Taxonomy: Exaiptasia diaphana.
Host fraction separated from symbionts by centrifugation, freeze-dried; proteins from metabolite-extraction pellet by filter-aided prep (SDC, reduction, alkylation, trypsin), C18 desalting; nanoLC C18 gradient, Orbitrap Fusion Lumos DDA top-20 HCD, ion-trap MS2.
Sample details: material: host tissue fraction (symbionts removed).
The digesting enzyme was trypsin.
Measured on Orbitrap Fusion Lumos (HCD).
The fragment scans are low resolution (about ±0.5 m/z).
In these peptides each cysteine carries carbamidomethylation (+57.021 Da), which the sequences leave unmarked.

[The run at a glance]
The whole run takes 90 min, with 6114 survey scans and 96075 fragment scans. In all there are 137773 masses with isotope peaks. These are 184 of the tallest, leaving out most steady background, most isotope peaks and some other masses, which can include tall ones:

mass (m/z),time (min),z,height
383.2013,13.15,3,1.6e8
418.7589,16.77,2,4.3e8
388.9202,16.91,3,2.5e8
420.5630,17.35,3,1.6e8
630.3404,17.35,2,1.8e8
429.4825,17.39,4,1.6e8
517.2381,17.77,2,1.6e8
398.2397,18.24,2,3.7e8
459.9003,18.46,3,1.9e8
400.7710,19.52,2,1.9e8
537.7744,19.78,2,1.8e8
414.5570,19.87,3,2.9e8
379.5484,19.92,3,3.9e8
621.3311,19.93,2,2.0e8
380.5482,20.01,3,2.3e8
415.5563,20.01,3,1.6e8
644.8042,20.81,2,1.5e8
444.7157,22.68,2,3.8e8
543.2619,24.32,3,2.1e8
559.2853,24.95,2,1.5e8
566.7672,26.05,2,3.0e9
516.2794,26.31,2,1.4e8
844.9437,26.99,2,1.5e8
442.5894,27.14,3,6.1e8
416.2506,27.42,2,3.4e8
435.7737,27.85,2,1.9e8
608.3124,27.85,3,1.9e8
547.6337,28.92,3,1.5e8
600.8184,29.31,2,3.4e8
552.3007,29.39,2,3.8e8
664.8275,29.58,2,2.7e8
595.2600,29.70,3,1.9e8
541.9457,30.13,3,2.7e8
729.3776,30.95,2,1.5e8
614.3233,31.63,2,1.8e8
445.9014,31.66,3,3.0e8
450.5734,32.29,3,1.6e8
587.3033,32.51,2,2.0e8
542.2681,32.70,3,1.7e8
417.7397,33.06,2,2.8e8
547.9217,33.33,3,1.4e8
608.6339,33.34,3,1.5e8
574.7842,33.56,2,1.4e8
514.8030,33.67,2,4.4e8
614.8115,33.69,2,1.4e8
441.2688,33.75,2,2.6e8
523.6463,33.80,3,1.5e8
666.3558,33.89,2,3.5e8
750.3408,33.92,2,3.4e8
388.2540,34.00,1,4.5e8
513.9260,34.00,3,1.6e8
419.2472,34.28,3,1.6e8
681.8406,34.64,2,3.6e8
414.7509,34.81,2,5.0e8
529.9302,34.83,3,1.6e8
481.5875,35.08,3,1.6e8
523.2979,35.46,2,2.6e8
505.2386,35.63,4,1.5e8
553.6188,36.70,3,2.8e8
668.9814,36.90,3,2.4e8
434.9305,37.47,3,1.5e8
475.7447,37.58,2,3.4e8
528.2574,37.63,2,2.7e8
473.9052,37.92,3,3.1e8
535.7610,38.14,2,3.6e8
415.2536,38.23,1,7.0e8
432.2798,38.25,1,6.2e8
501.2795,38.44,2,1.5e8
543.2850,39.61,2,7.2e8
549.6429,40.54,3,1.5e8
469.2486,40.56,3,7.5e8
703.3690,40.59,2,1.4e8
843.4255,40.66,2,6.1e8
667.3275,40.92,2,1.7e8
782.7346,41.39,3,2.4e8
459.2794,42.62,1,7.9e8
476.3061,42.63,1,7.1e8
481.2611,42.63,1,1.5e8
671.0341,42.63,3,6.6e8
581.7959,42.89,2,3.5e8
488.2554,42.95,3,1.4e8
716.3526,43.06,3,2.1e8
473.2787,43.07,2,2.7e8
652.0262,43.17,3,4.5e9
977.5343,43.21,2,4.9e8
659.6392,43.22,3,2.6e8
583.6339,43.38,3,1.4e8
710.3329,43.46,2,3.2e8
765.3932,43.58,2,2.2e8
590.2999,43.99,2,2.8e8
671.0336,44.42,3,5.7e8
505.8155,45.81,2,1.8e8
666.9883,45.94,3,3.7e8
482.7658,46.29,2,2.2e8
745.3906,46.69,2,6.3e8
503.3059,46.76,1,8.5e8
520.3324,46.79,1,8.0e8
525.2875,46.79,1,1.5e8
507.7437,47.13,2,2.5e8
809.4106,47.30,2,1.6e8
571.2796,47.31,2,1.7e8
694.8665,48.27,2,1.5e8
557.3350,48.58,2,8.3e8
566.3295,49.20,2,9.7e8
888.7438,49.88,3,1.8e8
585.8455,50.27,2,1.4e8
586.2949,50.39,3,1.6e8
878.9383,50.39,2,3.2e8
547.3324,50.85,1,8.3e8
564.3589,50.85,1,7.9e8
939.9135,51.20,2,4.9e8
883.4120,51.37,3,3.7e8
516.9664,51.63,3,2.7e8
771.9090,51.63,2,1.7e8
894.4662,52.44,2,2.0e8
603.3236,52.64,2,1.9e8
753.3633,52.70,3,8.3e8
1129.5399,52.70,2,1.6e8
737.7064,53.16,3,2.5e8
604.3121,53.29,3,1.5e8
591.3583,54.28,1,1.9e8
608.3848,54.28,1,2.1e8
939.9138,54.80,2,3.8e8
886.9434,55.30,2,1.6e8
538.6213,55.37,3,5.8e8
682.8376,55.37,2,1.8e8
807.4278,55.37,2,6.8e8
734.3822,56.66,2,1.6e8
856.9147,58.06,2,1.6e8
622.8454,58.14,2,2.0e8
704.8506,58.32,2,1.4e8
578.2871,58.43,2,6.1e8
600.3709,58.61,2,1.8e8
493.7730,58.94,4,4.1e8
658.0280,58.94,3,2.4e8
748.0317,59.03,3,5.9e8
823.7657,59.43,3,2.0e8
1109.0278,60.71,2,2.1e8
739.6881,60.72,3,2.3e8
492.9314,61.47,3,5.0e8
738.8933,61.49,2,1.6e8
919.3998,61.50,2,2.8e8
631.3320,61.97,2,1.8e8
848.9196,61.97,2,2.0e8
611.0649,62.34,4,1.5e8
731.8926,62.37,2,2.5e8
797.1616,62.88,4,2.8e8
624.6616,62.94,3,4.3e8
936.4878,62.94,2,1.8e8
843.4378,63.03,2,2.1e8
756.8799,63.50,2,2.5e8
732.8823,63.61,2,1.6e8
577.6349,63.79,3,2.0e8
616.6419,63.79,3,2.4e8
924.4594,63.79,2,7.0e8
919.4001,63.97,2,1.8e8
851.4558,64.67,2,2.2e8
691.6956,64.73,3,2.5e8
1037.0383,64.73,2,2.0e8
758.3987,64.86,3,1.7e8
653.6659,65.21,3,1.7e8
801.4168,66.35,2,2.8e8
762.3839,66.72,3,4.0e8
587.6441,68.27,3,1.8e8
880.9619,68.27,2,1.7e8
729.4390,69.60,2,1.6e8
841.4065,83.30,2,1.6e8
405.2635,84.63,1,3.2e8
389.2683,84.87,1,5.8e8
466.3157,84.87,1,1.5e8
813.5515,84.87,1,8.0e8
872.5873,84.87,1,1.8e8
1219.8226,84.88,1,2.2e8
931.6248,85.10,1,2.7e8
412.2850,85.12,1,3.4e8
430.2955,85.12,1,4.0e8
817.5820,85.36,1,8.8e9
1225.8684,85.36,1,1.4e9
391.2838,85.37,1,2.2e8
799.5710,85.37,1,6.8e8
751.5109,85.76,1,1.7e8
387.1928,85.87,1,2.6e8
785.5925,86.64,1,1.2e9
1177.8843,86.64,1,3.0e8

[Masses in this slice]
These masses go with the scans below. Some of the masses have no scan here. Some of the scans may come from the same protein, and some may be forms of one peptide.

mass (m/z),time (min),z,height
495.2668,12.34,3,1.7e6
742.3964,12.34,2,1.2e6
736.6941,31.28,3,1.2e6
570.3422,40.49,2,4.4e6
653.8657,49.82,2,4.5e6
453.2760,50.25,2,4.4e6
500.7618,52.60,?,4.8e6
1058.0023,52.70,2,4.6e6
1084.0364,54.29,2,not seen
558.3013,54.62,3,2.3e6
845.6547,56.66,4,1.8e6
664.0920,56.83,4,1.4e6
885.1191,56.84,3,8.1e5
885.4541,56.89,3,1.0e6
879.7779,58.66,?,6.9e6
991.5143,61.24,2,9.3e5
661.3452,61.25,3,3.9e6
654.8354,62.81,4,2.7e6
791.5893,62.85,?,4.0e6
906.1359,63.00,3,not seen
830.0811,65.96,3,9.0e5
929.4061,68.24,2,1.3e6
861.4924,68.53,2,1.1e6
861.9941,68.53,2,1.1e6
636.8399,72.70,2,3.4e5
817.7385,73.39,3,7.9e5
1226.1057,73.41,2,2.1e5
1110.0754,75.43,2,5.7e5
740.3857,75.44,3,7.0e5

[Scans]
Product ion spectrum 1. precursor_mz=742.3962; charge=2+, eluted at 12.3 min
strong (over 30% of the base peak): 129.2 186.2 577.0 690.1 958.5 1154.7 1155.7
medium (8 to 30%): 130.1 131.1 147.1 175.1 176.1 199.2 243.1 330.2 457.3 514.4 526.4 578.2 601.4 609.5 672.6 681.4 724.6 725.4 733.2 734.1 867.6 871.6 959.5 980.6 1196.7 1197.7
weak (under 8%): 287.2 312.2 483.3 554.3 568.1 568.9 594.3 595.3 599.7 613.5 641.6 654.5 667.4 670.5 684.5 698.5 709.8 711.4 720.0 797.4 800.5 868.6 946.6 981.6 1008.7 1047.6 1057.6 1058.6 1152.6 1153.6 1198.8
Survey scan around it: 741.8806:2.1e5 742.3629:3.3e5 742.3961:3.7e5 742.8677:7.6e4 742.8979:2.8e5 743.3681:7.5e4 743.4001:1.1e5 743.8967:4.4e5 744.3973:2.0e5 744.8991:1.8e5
Interpreted peaks:
ion	m/z
y1 +K	147.1
y4 +PNV	457.3
y5 +G	514.4
y6 +S	601.4
y7 +A	672.6
y8 +Q	800.5
y9 +A	871.6
y10 +S	958.5
y11 +V	1057.6
y12 +P	1154.7
y14^2 +GK	670.5
b4	330.2
b6 +PV	526.4
b7 +S	613.5
b8 +A	684.5
y1-18	129.2
y7-18	654.5
y12-18^2	568.9
y15-18^2	690.1
b4-18	312.2
b7-18	595.3
b8-17	667.4
p-18^2	733.2
y10 M+1	959.5
y11 M+1	1058.6
y12 M+1	1155.7
Peptide: SGGKPVSAQASGPNVK (confidence 0.99)
Source protein: Alanine--tRNA ligase (A0A913XWS2)

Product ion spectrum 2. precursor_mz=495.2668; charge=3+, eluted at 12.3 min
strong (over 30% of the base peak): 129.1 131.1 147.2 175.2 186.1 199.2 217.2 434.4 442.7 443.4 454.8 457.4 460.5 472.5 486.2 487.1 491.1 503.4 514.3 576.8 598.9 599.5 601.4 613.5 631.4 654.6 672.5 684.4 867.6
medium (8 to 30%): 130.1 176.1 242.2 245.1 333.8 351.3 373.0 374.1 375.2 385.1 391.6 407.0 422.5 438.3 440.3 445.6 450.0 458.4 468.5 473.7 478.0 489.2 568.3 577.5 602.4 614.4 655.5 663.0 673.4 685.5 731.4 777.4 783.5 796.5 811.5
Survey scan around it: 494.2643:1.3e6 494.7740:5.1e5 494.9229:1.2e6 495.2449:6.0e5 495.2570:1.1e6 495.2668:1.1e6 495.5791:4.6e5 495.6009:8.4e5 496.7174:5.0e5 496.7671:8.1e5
The same neutral mass as scan 1, in a different charge state and at about the same time. The peaks in common include that scan's b7, b8, y1, y4, y5, y6 and y7.
Interpreted peaks:
ion	m/z
y1 +K	147.2
y4 +PNV	457.4
y5 +G	514.3
y6 +S	601.4
y7 +A	672.5
b7	613.5
b8 +A	684.4
b9^2 +Q	407.0
b10^2 +A	442.7
b11^2 +S	486.2
y1-18	129.1
y4-17	440.3
y8-17	783.5
b8-18^2	333.8
y6 M+1	602.4
y7 M+1	673.4
Peptide: SGGKPVSAQASGPNVK (confidence 0.99)
Source protein: Alanine--tRNA ligase (A0A913XWS2)

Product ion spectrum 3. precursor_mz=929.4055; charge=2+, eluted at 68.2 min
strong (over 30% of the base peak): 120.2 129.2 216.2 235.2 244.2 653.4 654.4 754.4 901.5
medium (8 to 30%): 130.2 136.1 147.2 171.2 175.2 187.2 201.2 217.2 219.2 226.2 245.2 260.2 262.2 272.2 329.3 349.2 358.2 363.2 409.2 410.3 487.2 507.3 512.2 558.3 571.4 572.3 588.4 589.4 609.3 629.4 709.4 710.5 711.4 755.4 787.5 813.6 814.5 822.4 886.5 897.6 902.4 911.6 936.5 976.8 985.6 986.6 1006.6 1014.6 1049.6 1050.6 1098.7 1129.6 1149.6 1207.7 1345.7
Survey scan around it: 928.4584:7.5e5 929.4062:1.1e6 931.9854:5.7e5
Interpreted peaks:
ion	m/z
y1 +K	147.2
y2 +D	262.2
y3 +F	409.2
y5 +PF	653.4
y6 +T	754.4
y7 +F	901.5
y8 +I	1014.6
y9 +D	1129.6
y11 +DT	1345.7
b2 +M(ox)S	235.2
b3 +N	349.2
b4 +Y	512.2
y1-18	129.2
y2-18	244.2
b5-18	609.3
immonium Y	136.1
y5 M+1	654.4
y6 M+1	755.4
y7 M+1	902.4
Peptide: M(ox)SNYDTDIFTPFFDK as its M+1 isotope (confidence 0.99)
Source protein: Alanine--tRNA ligase (A0A913XWS2)

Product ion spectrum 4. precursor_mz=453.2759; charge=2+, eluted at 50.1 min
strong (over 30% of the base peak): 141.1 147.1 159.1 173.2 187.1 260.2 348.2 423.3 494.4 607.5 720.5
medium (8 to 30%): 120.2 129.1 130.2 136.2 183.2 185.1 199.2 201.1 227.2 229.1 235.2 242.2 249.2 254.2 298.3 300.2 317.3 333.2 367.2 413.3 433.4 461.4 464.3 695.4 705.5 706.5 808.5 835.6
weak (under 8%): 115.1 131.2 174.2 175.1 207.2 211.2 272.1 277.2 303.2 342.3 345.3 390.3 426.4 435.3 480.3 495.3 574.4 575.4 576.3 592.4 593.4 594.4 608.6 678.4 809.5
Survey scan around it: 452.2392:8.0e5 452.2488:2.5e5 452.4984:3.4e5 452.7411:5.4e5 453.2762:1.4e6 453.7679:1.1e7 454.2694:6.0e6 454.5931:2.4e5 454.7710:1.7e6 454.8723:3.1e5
Interpreted peaks:
ion	m/z
y1 +K	147.1
y2 +L	260.2
y3 +G	317.3
y4 +F	464.3
y5 +Q	592.4
y6 +L	705.5
b2 +SL	201.1
y1-18	129.1
y2-18	242.2
y3-17	300.2
y5-18	574.4
y5-17	575.4
b2-18	183.2
a2	173.2
immonium F	120.2
y6 M+1	706.5
Peptide: SLLQFGLK (confidence 0.98)
Source protein: Anoctamin (A0A913YJK1)

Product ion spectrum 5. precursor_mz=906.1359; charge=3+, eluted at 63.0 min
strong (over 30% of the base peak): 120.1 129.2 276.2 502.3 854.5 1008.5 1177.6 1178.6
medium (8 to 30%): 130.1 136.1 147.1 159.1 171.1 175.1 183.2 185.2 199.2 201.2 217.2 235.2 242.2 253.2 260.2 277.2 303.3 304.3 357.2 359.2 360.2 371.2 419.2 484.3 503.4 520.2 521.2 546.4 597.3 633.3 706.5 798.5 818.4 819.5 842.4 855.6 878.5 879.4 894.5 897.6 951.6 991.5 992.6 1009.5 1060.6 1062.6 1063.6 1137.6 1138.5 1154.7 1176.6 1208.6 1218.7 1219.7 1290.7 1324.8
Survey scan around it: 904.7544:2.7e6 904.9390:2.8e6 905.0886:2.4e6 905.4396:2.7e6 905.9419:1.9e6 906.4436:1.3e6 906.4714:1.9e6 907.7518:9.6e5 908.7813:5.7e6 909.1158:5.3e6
Interpreted peaks:
ion	m/z
y1 +R	175.1
y2 +Q	303.3
y3 +G	360.2
y5 +SV	546.4
y8 +SNF	894.5
y9 +G	951.6
y10 +G	1008.5
y11 +E	1137.6
y12 +A	1208.6
b2 +LA	185.2
b5 +VEA	484.3
b6 +L	597.3
b16^2	854.5
y10-17	991.5
immonium F	120.1
y10 M+1	1009.5
Peptide: LAVEALPNKLESEIAEGGSNFSVGQR as its M+1 isotope (confidence 0.99)
Source protein: Uncharacterized protein (A0A913X0Z1)

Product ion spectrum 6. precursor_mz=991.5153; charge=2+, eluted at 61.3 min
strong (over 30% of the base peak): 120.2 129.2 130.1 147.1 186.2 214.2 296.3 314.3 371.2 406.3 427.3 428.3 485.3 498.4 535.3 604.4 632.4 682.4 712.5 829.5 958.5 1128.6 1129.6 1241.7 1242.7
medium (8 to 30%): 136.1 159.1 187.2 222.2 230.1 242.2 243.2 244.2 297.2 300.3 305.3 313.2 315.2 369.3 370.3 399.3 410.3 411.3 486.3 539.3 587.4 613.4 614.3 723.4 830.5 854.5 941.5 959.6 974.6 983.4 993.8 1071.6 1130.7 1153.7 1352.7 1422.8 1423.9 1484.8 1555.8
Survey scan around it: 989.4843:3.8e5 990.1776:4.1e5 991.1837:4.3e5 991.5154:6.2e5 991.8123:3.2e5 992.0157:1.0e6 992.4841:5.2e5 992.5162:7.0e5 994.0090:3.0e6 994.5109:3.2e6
Interpreted peaks:
ion	m/z
y1 +K	147.1
y3 +SA	305.3
y4 +T	406.3
y5 +E	535.3
y6 +F	682.4
y7 +F	829.5
y8 +E	958.5
y9 +L	1071.6
y10 +G	1128.6
y11 +L	1241.7
y13 +DQ	1484.8
y14 +A	1555.8
b2 +GK	186.2
b3 +Q	314.3
b4 +L	427.3
b5 +A	498.4
b6 +D	613.4
b8 +QL	854.5
b11 +GLE	1153.7
y1-18	129.2
y8-17	941.5
y12-17	1352.7
b3-18	296.3
b4-17	410.3
b7-18	723.4
a4	399.3
immonium F	120.2
y7 M+1	830.5
y8 M+1	959.6
y10 M+1	1129.6
y11 M+1	1242.7
Peptide: GKQLADQLGLEFFETSAK (confidence 0.99)
Source protein: Ras-related protein Rab-3 (A0A913XWJ1)

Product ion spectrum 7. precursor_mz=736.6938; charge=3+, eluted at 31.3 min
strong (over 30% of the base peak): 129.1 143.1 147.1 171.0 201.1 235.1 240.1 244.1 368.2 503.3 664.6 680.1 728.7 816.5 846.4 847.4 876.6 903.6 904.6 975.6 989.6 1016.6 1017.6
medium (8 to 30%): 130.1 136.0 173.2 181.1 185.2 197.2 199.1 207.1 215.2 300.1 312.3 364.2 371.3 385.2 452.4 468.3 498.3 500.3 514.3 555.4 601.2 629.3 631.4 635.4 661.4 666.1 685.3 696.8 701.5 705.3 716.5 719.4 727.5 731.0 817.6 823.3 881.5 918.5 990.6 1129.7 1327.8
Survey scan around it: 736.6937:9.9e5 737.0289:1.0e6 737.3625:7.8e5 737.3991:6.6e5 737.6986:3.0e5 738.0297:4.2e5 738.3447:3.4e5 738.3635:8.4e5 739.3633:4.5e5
Interpreted peaks:
ion	m/z
y1 +K	147.1
y5	503.3
y6 +K	631.4
y8 +GQ	816.5
y9 +S	903.6
y9^2	452.4
y10 +I	1016.6
y11 +I	1129.7
y13 +PT	1327.8
y13^2	664.6
y16^2 +DSD	823.3
b2 +M(ox)S	235.1
b3 +E	364.2
b13^2	696.8
y1-18	129.1
b14-18^2	716.5
a2	207.1
p-18^3	731.0
y8 M+1	817.6
y9 M+1	904.6
y10 M+1	1017.6
Peptide: M(ox)SESLDSDPTIISGQKPGTTK (confidence 0.99)
Source protein: Ras-related protein Rab-3 (A0A913XWJ1)

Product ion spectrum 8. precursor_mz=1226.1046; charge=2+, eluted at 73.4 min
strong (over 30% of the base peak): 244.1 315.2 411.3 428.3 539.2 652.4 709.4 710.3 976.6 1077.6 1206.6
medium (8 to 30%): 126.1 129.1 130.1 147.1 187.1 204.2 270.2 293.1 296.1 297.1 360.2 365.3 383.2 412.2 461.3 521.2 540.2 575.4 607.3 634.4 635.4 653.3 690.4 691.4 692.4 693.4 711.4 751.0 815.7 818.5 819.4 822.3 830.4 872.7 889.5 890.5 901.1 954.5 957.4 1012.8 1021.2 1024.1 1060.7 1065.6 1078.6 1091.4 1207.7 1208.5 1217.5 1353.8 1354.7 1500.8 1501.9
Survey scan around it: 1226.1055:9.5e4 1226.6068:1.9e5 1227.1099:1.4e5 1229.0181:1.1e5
Interpreted peaks:
ion	m/z
y1 +K	147.1
y3 +NV	360.2
y4 +T	461.3
y5 +N	575.4
y6 +D	690.4
y7 +K	818.5
y8 +A	889.5
y9 +S	976.6
y10 +T	1077.6
y11 +E	1206.6
y12 +F	1353.8
y13 +F	1500.8
y13^2	751.0
y14^2 +E	815.7
y18^2	1021.2
b3 +(pyro)-QLA	296.1
b4 +D	411.3
b5 +Q	539.2
b6 +L	652.4
b7 +G	709.4
y1-18	129.1
y10-17	1060.7
b5-18	521.2
b6-18	634.4
b6-17	635.4
a4	383.2
b4 M+1	412.2
b5 M+1	540.2
b6 M+1	653.3
b7 M+1	710.3
y7 M+1	819.4
y8 M+1	890.5
y11 M+1	1207.7
y12 M+1	1354.7
y13 M+1	1501.9
Peptide: (pyro)-QLADQLGLEFFETSAKDNTNVK (confidence 0.99)
Source protein: Ras-related protein Rab-3 (A0A913XWJ1)

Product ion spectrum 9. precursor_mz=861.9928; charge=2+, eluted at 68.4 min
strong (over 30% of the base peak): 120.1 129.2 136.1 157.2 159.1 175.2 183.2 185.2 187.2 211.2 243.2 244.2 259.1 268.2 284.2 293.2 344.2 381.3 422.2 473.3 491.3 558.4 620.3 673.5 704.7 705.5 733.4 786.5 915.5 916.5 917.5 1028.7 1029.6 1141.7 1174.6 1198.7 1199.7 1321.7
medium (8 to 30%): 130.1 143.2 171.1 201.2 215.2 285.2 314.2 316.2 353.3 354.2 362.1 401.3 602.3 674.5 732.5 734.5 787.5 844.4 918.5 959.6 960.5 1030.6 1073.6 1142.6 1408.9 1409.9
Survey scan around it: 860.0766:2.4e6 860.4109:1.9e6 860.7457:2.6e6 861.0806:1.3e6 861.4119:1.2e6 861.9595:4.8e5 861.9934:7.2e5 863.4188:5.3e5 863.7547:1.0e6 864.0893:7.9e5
Interpreted peaks:
ion	m/z
y1 +R	175.2
y5	558.4
y6 +D	673.5
y7 +I	786.5
y8 +E	915.5
y9 +I	1028.7
y10 +L	1141.7
y11 +G	1198.7
y13 +PL	1408.9
b2 +LA	185.2
b3 +E	314.2
a2	157.2
y7 M+1	787.5
y8 M+1	916.5
y9 M+1	1029.6
y10 M+1	1142.6
y11 M+1	1199.7
y13 M+1	1409.9
Peptide: LAEPLGLIEIDGVNIR as its M+1 isotope (confidence 0.99)
Source protein: Uncharacterized protein (A0A913X0Z1)

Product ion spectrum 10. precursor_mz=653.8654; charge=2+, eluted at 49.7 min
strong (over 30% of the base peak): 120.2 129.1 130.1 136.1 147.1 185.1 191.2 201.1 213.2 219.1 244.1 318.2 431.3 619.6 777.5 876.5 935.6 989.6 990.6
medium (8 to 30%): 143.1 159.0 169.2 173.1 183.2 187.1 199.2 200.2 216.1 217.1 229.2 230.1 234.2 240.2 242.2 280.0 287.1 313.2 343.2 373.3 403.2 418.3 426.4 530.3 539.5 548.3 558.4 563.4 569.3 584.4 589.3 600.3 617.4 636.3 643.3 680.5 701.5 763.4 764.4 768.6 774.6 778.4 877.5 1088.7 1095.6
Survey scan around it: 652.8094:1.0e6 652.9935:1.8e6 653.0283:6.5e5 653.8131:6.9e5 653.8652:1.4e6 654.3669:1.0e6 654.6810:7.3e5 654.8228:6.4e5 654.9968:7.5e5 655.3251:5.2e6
Interpreted peaks:
ion	m/z
y1 +K	147.1
y2 +S	234.2
y4 +AI	418.3
y7 +TEE	777.5
y8 +V	876.5
y9 +L	989.6
y10 +V	1088.7
b2 +AF	219.1
b3 +V	318.2
b4 +L	431.3
b5 +V	530.3
y1-18	129.1
y2-18	216.1
y2-17	217.1
b2-18	201.1
a2	191.2
immonium F	120.2
y7 M+1	778.4
y8 M+1	877.5
y9 M+1	990.6
Peptide: AFVLVTEEAISK (confidence 0.99)
Source protein: Alanine--tRNA ligase (A0A913XWS2)

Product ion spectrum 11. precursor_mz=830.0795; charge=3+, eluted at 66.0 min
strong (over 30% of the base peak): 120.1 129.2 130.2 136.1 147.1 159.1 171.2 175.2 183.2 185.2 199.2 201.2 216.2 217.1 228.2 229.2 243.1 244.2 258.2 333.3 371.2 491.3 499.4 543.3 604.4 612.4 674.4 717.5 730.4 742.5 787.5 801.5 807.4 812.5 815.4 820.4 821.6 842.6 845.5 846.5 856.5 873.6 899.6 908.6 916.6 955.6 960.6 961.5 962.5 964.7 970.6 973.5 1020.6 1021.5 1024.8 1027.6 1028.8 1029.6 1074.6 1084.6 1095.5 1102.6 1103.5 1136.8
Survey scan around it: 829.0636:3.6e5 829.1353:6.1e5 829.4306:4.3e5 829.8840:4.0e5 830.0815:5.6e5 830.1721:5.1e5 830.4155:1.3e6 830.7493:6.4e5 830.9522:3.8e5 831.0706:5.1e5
Interpreted peaks:
ion	m/z
y1 +K	147.1
y2 +W	333.3
y4 +SA	491.3
y5 +I	604.4
y6 +I	717.5
y8 +GA	845.5
y9 +D	960.6
y17^2	964.7
y20^2 +SQE	1136.8
b6	674.4
y1-18	129.2
immonium W	159.1
y8 M+1	846.5
Peptide: ESSQEINRLNEDIDGAIISAWK (confidence 0.95)
Source protein: Alanine--tRNA ligase (A0A913XWS2)

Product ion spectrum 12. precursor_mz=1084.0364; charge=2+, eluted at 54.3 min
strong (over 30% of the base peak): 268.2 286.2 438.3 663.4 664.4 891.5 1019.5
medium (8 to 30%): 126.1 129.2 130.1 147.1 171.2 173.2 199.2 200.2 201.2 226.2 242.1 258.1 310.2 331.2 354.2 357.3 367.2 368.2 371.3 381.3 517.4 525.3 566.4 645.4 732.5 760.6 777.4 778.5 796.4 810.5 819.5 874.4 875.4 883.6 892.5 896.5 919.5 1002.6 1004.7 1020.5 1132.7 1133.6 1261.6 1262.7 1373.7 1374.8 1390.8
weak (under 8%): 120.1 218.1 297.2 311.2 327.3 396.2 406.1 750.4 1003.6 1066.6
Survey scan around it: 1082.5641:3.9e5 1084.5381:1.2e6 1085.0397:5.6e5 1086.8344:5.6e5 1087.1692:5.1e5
Interpreted peaks:
ion	m/z
y1 +K	147.1
y2 +Y	310.2
y3 +G	367.2
y5 +QA	566.4
y6 +P	663.4
y8 +NN	891.5
y9 +Q	1019.5
y10 +L	1132.7
y11 +E	1261.6
b2 +VV	199.2
b3 +S	286.2
y1-18	129.2
y6-18	645.4
y8-17	874.4
y9-17	1002.6
b3-18	268.2
b4-18	381.3
b6-18	525.3
b13-17	1373.7
a2	171.2
a3	258.1
a4	371.3
y4 or b5-18	438.3
y7 or b8	777.4
y12 or b13	1390.8
immonium F	120.1
y3 M+1	368.2
y6 M+1	664.4
y8 M+1	892.5
y9-17 M+1	1003.6
y9 M+1	1020.5
y10 M+1	1133.6
y11 M+1	1262.7
b13-17 M+1	1374.8
Peptide: VVSIGSSFEELQNNPQAGYK (confidence 0.99)
Source protein: Alanine--tRNA ligase (A0A913XWS2)

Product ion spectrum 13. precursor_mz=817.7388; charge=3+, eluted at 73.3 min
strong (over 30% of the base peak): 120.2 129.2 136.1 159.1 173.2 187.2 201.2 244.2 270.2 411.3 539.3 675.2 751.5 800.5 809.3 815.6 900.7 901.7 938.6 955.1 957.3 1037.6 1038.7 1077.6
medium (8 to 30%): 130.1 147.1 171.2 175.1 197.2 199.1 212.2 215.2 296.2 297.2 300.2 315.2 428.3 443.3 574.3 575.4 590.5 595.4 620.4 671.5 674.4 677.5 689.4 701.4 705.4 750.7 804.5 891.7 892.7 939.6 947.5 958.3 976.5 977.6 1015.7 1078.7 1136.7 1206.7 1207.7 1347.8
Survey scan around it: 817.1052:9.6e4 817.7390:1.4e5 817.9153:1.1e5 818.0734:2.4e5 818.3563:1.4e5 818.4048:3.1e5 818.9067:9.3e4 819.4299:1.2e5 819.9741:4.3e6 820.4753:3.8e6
Same neutral mass as scan 8, in a different charge state and at about the same time. The peaks in common include that scan's b5, y1, y5, y9, y10, y11, y13^2 and y14^2.
Interpreted peaks:
ion	m/z
y1 +K	147.1
y5	575.4
y9	976.5
y10 +T	1077.6
y11 +E	1206.7
y12^2 +F	677.5
y13^2 +F	750.7
y14^2 +E	815.6
y16^2 +GL	900.7
y17^2 +L	957.3
b3 +(pyro)-QLA	296.2
b4 +D	411.3
b5 +Q	539.3
y1-18	129.2
y4-18	443.3
y16-18^2	891.7
b8-18	804.5
b19-18^2	1037.6
a2	197.2
immonium F	120.2
y11 M+1	1207.7
Peptide: (pyro)-QLADQLGLEFFETSAKDNTNVK (confidence 0.99)
Source protein: Ras-related protein Rab-3 (A0A913XWJ1)

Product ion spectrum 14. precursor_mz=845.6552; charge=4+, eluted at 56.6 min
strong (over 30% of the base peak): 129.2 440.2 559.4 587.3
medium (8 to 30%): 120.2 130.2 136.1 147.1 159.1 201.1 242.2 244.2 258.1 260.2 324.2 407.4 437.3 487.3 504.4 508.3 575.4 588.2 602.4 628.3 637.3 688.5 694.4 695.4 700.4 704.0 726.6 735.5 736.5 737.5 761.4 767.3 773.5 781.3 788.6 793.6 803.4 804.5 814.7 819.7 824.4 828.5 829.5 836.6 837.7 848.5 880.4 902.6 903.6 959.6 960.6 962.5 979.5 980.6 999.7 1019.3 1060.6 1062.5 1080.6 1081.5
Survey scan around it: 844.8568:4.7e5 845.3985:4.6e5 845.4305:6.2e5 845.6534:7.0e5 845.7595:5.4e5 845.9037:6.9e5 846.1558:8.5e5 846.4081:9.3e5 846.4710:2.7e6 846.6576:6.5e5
Interpreted peaks: nothing assigned
Peptide: none found

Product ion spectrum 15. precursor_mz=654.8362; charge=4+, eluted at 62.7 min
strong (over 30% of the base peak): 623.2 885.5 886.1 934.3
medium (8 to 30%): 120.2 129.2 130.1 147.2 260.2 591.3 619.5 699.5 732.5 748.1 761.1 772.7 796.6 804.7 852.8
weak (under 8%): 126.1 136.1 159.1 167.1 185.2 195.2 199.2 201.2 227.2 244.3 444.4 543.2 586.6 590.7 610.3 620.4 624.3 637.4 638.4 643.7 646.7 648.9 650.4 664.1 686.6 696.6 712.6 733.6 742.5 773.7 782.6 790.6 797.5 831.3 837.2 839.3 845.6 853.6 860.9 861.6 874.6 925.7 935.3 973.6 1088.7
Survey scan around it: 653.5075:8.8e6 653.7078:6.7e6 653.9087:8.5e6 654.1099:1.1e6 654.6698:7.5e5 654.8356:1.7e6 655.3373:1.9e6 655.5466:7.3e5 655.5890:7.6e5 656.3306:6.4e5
Against scan 11, this peptide measures about 128.10 Da heavier. Recurring here: that scan's y1. Moved by the same mass: scan 11's y4 to 619.5 (y5 here), y5 to 732.5 (y6 here), y6 to 845.6 (y7 here), y8 to 973.6 (y9 here), y9 to 1088.7 (y10 here).
Interpreted peaks:
ion	m/z
y1 +K	147.2
y5	619.5
y6 +I	732.5
y7 +I	845.6
y9 +GA	973.6
y10 +D	1088.7
y15^2	837.2
b16^2	886.1
y1-18	129.2
b2-18	199.2
b12-18^2	699.5
b17-18^2 or b17-17^2	934.3
immonium W	159.1
y5 M+1	620.4
Peptide: ESSQEINRLNEDIDGAIISAWKK (confidence 0.90)
Source protein: Alanine--tRNA ligase (A0A913XWS2)

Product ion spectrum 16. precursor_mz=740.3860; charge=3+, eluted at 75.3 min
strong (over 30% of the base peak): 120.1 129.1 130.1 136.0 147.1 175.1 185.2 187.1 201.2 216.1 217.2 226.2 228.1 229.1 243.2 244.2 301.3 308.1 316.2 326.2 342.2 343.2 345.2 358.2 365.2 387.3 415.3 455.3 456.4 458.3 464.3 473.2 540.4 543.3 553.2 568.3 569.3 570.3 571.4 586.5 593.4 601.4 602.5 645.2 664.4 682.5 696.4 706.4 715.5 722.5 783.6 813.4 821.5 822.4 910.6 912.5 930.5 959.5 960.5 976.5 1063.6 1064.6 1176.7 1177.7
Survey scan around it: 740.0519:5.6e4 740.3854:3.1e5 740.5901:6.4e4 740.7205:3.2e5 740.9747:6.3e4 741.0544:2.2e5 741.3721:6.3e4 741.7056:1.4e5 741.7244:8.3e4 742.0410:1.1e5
Interpreted peaks:
ion	m/z
y1 +K	147.1
y3 +FA	365.2
y4 +V	464.3
y5 +E	593.4
y6 +L	706.4
y7 +D	821.5
y9 +NQ	1063.6
y10 +I	1176.7
b4	473.2
y1-18	129.1
b8 or y16^2	930.5
immonium F	120.1
y7 M+1	822.4
y9 M+1	1064.6
y10 M+1	1177.7
Peptide: ETELISQEIINQDLEVFAK (confidence 0.99)
Source protein: Alanine--tRNA ligase (A0A913XWS2)

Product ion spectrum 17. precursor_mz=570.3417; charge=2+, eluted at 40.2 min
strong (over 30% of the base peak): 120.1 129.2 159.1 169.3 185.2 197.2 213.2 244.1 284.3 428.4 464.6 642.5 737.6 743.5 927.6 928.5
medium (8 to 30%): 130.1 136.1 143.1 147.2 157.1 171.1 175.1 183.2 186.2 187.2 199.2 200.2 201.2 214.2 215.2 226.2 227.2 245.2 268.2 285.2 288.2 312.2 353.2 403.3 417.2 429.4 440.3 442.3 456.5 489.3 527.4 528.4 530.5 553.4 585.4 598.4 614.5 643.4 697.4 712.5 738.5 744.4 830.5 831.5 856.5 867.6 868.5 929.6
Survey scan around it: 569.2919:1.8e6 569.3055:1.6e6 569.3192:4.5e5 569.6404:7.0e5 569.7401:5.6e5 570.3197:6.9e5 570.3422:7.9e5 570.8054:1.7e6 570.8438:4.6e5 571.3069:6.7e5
Interpreted peaks:
ion	m/z
y1 +R	175.1
y2 +L	288.2
y5 +PEA	585.4
y6 +G	642.5
y7 +T	743.5
y8 +I	856.5
y9 +A	927.6
y9^2	464.6
b2 +IV	213.2
b3 +A	284.3
a2	185.2
a6	527.4
y6 M+1	643.4
y7 M+1	744.4
y9 M+1	928.5
Peptide: IVAITGPEALR (confidence 0.95)
Source protein: Alanine--tRNA ligase (A0A913XWS2)

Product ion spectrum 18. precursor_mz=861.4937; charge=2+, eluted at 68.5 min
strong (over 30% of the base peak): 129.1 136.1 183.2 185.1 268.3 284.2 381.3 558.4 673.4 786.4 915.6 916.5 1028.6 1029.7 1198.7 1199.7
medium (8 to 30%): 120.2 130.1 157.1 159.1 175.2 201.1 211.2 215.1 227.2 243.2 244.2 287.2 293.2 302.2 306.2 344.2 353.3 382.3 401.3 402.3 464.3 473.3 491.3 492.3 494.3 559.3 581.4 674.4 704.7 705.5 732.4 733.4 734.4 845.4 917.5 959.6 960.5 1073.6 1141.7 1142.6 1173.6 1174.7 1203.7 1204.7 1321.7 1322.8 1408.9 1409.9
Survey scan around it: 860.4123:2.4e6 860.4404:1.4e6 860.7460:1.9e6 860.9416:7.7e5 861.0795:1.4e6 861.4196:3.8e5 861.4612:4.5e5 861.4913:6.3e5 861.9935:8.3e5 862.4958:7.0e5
Interpreted peaks:
ion	m/z
y1 +R	175.2
y3 +NI	402.3
y5 +GV	558.4
y6 +D	673.4
y7 +I	786.4
y8 +E	915.6
y9 +I	1028.6
y10 +L	1141.7
y11 +G	1198.7
y13 +PL	1408.9
b2 +LA	185.1
b6	581.4
b12-18	1203.7
y1-18 or a2	157.1
y5 M+1	559.3
y6 M+1	674.4
y8 M+1	916.5
y9 M+1	1029.7
y10 M+1	1142.6
y11 M+1	1199.7
y13 M+1	1409.9
Peptide: LAEPLGLIEIDGVNIR (confidence 0.99)
Source protein: Uncharacterized protein (A0A913X0Z1)

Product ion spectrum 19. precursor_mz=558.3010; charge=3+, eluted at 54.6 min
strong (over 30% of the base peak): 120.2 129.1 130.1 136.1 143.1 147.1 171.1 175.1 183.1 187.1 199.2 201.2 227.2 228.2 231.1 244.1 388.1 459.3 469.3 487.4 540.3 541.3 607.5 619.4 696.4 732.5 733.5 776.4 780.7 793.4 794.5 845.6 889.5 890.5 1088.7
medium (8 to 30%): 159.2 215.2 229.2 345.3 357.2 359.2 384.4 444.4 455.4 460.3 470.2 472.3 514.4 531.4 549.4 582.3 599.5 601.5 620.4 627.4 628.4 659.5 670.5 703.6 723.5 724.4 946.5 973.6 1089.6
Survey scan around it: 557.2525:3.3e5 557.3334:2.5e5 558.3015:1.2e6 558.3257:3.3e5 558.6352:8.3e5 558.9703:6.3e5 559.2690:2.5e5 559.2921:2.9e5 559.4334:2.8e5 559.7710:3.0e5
Relative to scan 15, this peptide measures about 943.43 Da lighter. Shared peaks include that scan's y1, y5, y6, y7, y9 and y10.
Interpreted peaks:
ion	m/z
y1 +K	147.1
y5	619.4
y6 +I	732.5
y7 +I	845.6
y8^2 +A	459.3
y9 +G	973.6
y9^2	487.4
y10 +D	1088.7
y11^2 +I	601.5
y13^2 +ED	723.5
y14^2 +N	780.7
b2 +LN	228.2
b3 +E	357.2
b4 +D	472.3
y1-18	129.1
y4-18	514.4
immonium W	159.2
y5 M+1	620.4
y6 M+1	733.5
y10 M+1	1089.6
Peptide: LNEDIDGAIISAWKK (confidence 0.99)
Source protein: Alanine--tRNA ligase (A0A913XWS2)

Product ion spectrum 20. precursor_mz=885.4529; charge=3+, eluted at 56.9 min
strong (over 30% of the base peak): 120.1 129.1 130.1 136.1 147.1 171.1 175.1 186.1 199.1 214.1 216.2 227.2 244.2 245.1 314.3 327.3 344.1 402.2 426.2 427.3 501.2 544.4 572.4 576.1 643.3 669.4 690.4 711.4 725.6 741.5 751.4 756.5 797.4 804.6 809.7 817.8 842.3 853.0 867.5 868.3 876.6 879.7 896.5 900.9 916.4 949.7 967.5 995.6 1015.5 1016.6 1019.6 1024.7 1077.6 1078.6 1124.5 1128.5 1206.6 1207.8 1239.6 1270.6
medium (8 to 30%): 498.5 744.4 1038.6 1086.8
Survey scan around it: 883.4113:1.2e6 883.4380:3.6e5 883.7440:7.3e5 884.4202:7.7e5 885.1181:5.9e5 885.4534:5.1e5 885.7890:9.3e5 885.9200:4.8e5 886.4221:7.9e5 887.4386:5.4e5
Interpreted peaks:
ion	m/z
y1 +K	147.1
y6	690.4
y10	1077.6
y11 +E	1206.6
y13^3 +FF	501.2
y16^2 +GLE	900.9
y19^2 +DQL	1078.6
b2 +GK	186.1
b3 +Q	314.3
b4^2 +L	214.1
b5 +A	498.5
b7 +DQ	741.5
b10 +LGL	1024.7
y1-18	129.1
immonium F	120.1
y11 M+1	1207.8
Peptide: GKQLADQLGLEFFETSAKDNTNVK as its M+1 isotope (confidence 0.90)
Source protein: Ras-related protein Rab-3 (A0A913XWJ1)

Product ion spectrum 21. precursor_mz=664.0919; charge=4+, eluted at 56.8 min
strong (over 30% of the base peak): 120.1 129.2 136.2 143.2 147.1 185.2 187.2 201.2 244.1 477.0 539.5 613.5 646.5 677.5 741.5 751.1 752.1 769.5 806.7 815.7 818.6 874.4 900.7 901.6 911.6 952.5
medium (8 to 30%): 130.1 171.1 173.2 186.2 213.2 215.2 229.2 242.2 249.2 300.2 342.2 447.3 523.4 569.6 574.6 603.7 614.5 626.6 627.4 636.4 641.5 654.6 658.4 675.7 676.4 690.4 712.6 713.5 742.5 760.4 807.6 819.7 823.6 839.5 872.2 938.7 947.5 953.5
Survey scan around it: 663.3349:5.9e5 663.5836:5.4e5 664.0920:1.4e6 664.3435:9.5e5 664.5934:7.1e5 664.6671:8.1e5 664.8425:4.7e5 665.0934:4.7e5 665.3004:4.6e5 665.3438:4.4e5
Against scan 8, this peptide measures about 202.14 Da heavier. The peaks in common include that scan's y1, y6, y7, y13^2 and y14^2. Shifted by that mass: that scan's b4 to 613.5 (b6 here), b5 to 741.5 (b7 here), b7 to 911.6 (b9 here).
Interpreted peaks:
ion	m/z
y1 +K	147.1
y6	690.4
y7 +K	818.6
y10^2 +TSA	539.5
y12^2 +FE	677.5
y13^2 +F	751.1
y14^2 +E	815.7
y15^2 +L	872.2
y16^2 +G	900.7
b6	613.5
b7 +Q	741.5
b9 +LG	911.6
b15^2	839.5
immonium F	120.1
Peptide: GKQLADQLGLEFFETSAKDNTNVK (confidence 0.99)
Source protein: Ras-related protein Rab-3 (A0A913XWJ1)

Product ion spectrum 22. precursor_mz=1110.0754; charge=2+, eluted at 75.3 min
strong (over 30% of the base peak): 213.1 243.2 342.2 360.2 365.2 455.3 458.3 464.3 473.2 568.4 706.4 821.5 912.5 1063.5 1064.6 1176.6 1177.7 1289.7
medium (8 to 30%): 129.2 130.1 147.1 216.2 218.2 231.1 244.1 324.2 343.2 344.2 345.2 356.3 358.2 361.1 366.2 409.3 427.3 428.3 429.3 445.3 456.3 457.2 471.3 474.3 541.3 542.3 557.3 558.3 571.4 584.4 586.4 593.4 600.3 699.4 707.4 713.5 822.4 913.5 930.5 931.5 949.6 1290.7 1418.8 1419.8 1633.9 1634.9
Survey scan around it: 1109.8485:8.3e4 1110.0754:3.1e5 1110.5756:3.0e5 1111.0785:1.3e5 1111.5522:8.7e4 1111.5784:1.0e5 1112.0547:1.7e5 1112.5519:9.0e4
Same neutral mass as scan 16, in a different charge state and at about the same time. The peaks in common include scan 16's y1, y3, y4, y5, y6, y7, y9 and y10.
Interpreted peaks:
ion	m/z
y1 +K	147.1
y2 +A	218.2
y3 +F	365.2
y4 +V	464.3
y5 +E	593.4
y6 +L	706.4
y7 +D	821.5
y8 +Q	949.6
y9 +N	1063.5
y10 +I	1176.6
y11 +I	1289.7
y12 +E	1418.8
y14 +SQ	1633.9
b2 +ET	231.1
b3 +E	360.2
b4 +L	473.2
b5 +I	586.4
b8 +SQE	930.5
y1-18	129.2
y1-17	130.1
b2-18	213.1
b3-18	342.2
b4-18	455.3
b5-18	568.4
b8-18	912.5
a4	445.3
a5	558.3
b3 M+1	361.1
y3 M+1	366.2
b4-18 M+1	456.3
b4 M+1	474.3
y6 M+1	707.4
y7 M+1	822.4
y9 M+1	1064.6
y10 M+1	1177.7
y11 M+1	1290.7
y12 M+1	1419.8
y14 M+1	1634.9
Peptide: ETELISQEIINQDLEVFAK (confidence 0.99)
Source protein: Alanine--tRNA ligase (A0A913XWS2)

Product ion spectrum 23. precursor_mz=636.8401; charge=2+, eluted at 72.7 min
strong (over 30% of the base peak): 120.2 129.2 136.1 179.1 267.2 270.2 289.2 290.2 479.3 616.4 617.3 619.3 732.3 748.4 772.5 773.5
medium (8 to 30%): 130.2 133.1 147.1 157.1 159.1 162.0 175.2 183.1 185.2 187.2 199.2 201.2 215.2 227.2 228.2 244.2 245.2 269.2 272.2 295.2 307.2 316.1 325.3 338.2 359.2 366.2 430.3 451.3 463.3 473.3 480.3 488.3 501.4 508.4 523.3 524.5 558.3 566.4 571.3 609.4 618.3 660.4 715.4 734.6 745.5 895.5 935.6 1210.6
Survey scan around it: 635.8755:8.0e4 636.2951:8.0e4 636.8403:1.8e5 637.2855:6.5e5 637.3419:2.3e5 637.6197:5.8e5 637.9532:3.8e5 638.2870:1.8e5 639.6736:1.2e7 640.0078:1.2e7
Interpreted peaks:
ion	m/z
y1 +R	175.2
y2 +P	272.2
y3 +S	359.2
y4 +A	430.3
y5 +W	616.4
y6 +V	715.4
y7 +G	772.5
y8 +Y	935.6
b3 +(pyro)-QLL	338.2
b4 +Y	501.4
b5 +G	558.3
y1-18	157.1
a4	473.3
immonium Y	136.1
immonium W	159.1
y5 M+1	617.3
Peptide: (pyro)-QLLYGVWASPR (confidence 0.99)
Source protein: Anoctamin (A0A913YJK1)

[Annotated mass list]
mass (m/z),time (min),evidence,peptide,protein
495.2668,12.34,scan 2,SGGKPVSAQASGPNVK,Alanine--tRNA ligase (A0A913XWS2)
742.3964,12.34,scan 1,SGGKPVSAQASGPNVK,Alanine--tRNA ligase (A0A913XWS2)
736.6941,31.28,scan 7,M(ox)SESLDSDPTIISGQKPGTTK,Ras-related protein Rab-3 (A0A913XWJ1)
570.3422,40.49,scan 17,IVAITGPEALR,Alanine--tRNA ligase (A0A913XWS2)
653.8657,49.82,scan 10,AFVLVTEEAISK,Alanine--tRNA ligase (A0A913XWS2)
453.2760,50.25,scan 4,SLLQFGLK,Anoctamin (A0A913YJK1)
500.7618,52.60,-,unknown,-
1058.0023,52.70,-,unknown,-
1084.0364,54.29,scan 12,VVSIGSSFEELQNNPQAGYK,Alanine--tRNA ligase (A0A913XWS2)
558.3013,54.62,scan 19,LNEDIDGAIISAWKK,Alanine--tRNA ligase (A0A913XWS2)
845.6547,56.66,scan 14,unknown,-
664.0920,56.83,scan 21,GKQLADQLGLEFFETSAKDNTNVK,Ras-related protein Rab-3 (A0A913XWJ1)
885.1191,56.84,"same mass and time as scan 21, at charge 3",GKQLADQLGLEFFETSAKDNTNVK,Ras-related protein Rab-3 (A0A913XWJ1)
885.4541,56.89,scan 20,GKQLADQLGLEFFETSAKDNTNVK as its M+1 isotope,Ras-related protein Rab-3 (A0A913XWJ1)
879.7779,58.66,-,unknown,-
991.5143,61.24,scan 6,GKQLADQLGLEFFETSAK,Ras-related protein Rab-3 (A0A913XWJ1)
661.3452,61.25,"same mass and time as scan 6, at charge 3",GKQLADQLGLEFFETSAK,Ras-related protein Rab-3 (A0A913XWJ1)
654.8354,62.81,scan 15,ESSQEINRLNEDIDGAIISAWKK,Alanine--tRNA ligase (A0A913XWS2)
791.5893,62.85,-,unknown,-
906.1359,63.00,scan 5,LAVEALPNKLESEIAEGGSNFSVGQR as its M+1 isotope,Uncharacterized protein (A0A913X0Z1)
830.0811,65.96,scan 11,ESSQEINRLNEDIDGAIISAWK,Alanine--tRNA ligase (A0A913XWS2)
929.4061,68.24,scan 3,M(ox)SNYDTDIFTPFFDK as its M+1 isotope,Alanine--tRNA ligase (A0A913XWS2)
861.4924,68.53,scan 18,LAEPLGLIEIDGVNIR,Uncharacterized protein (A0A913X0Z1)
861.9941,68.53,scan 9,LAEPLGLIEIDGVNIR as its M+1 isotope,Uncharacterized protein (A0A913X0Z1)
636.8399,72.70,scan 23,(pyro)-QLLYGVWASPR,Anoctamin (A0A913YJK1)
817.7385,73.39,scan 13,(pyro)-QLADQLGLEFFETSAKDNTNVK,Ras-related protein Rab-3 (A0A913XWJ1)
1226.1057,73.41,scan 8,(pyro)-QLADQLGLEFFETSAKDNTNVK,Ras-related protein Rab-3 (A0A913XWJ1)
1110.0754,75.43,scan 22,ETELISQEIINQDLEVFAK,Alanine--tRNA ligase (A0A913XWS2)
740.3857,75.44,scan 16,ETELISQEIINQDLEVFAK,Alanine--tRNA ligase (A0A913XWS2)

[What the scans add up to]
- Scans 1, 2, 3, 10, 11, 12, 15, 16, 17, 19 and 22: 9 peptides of Alanine--tRNA ligase (A0A913XWS2). These scans cover residues 254-268, 648-666, 693-712, 731-742, 747-757, 789-811 and 930-945 of its 964 residues.
- Scans 4 and 23: 2 peptides of Anoctamin (A0A913YJK1). These scans cover residues 203-210 and 372-382 of its 988 residues.
- Scans 5, 9 and 18: 2 peptides of Uncharacterized protein (A0A913X0Z1). These scans cover residues 905-920 and 971-996 of its 1246 residues.
- Scans 6, 7, 8, 13, 20 and 21: 4 peptides of Ras-related protein Rab-3 (A0A913XWJ1). These scans cover residues 149-172 and 186-206 of its 221 residues.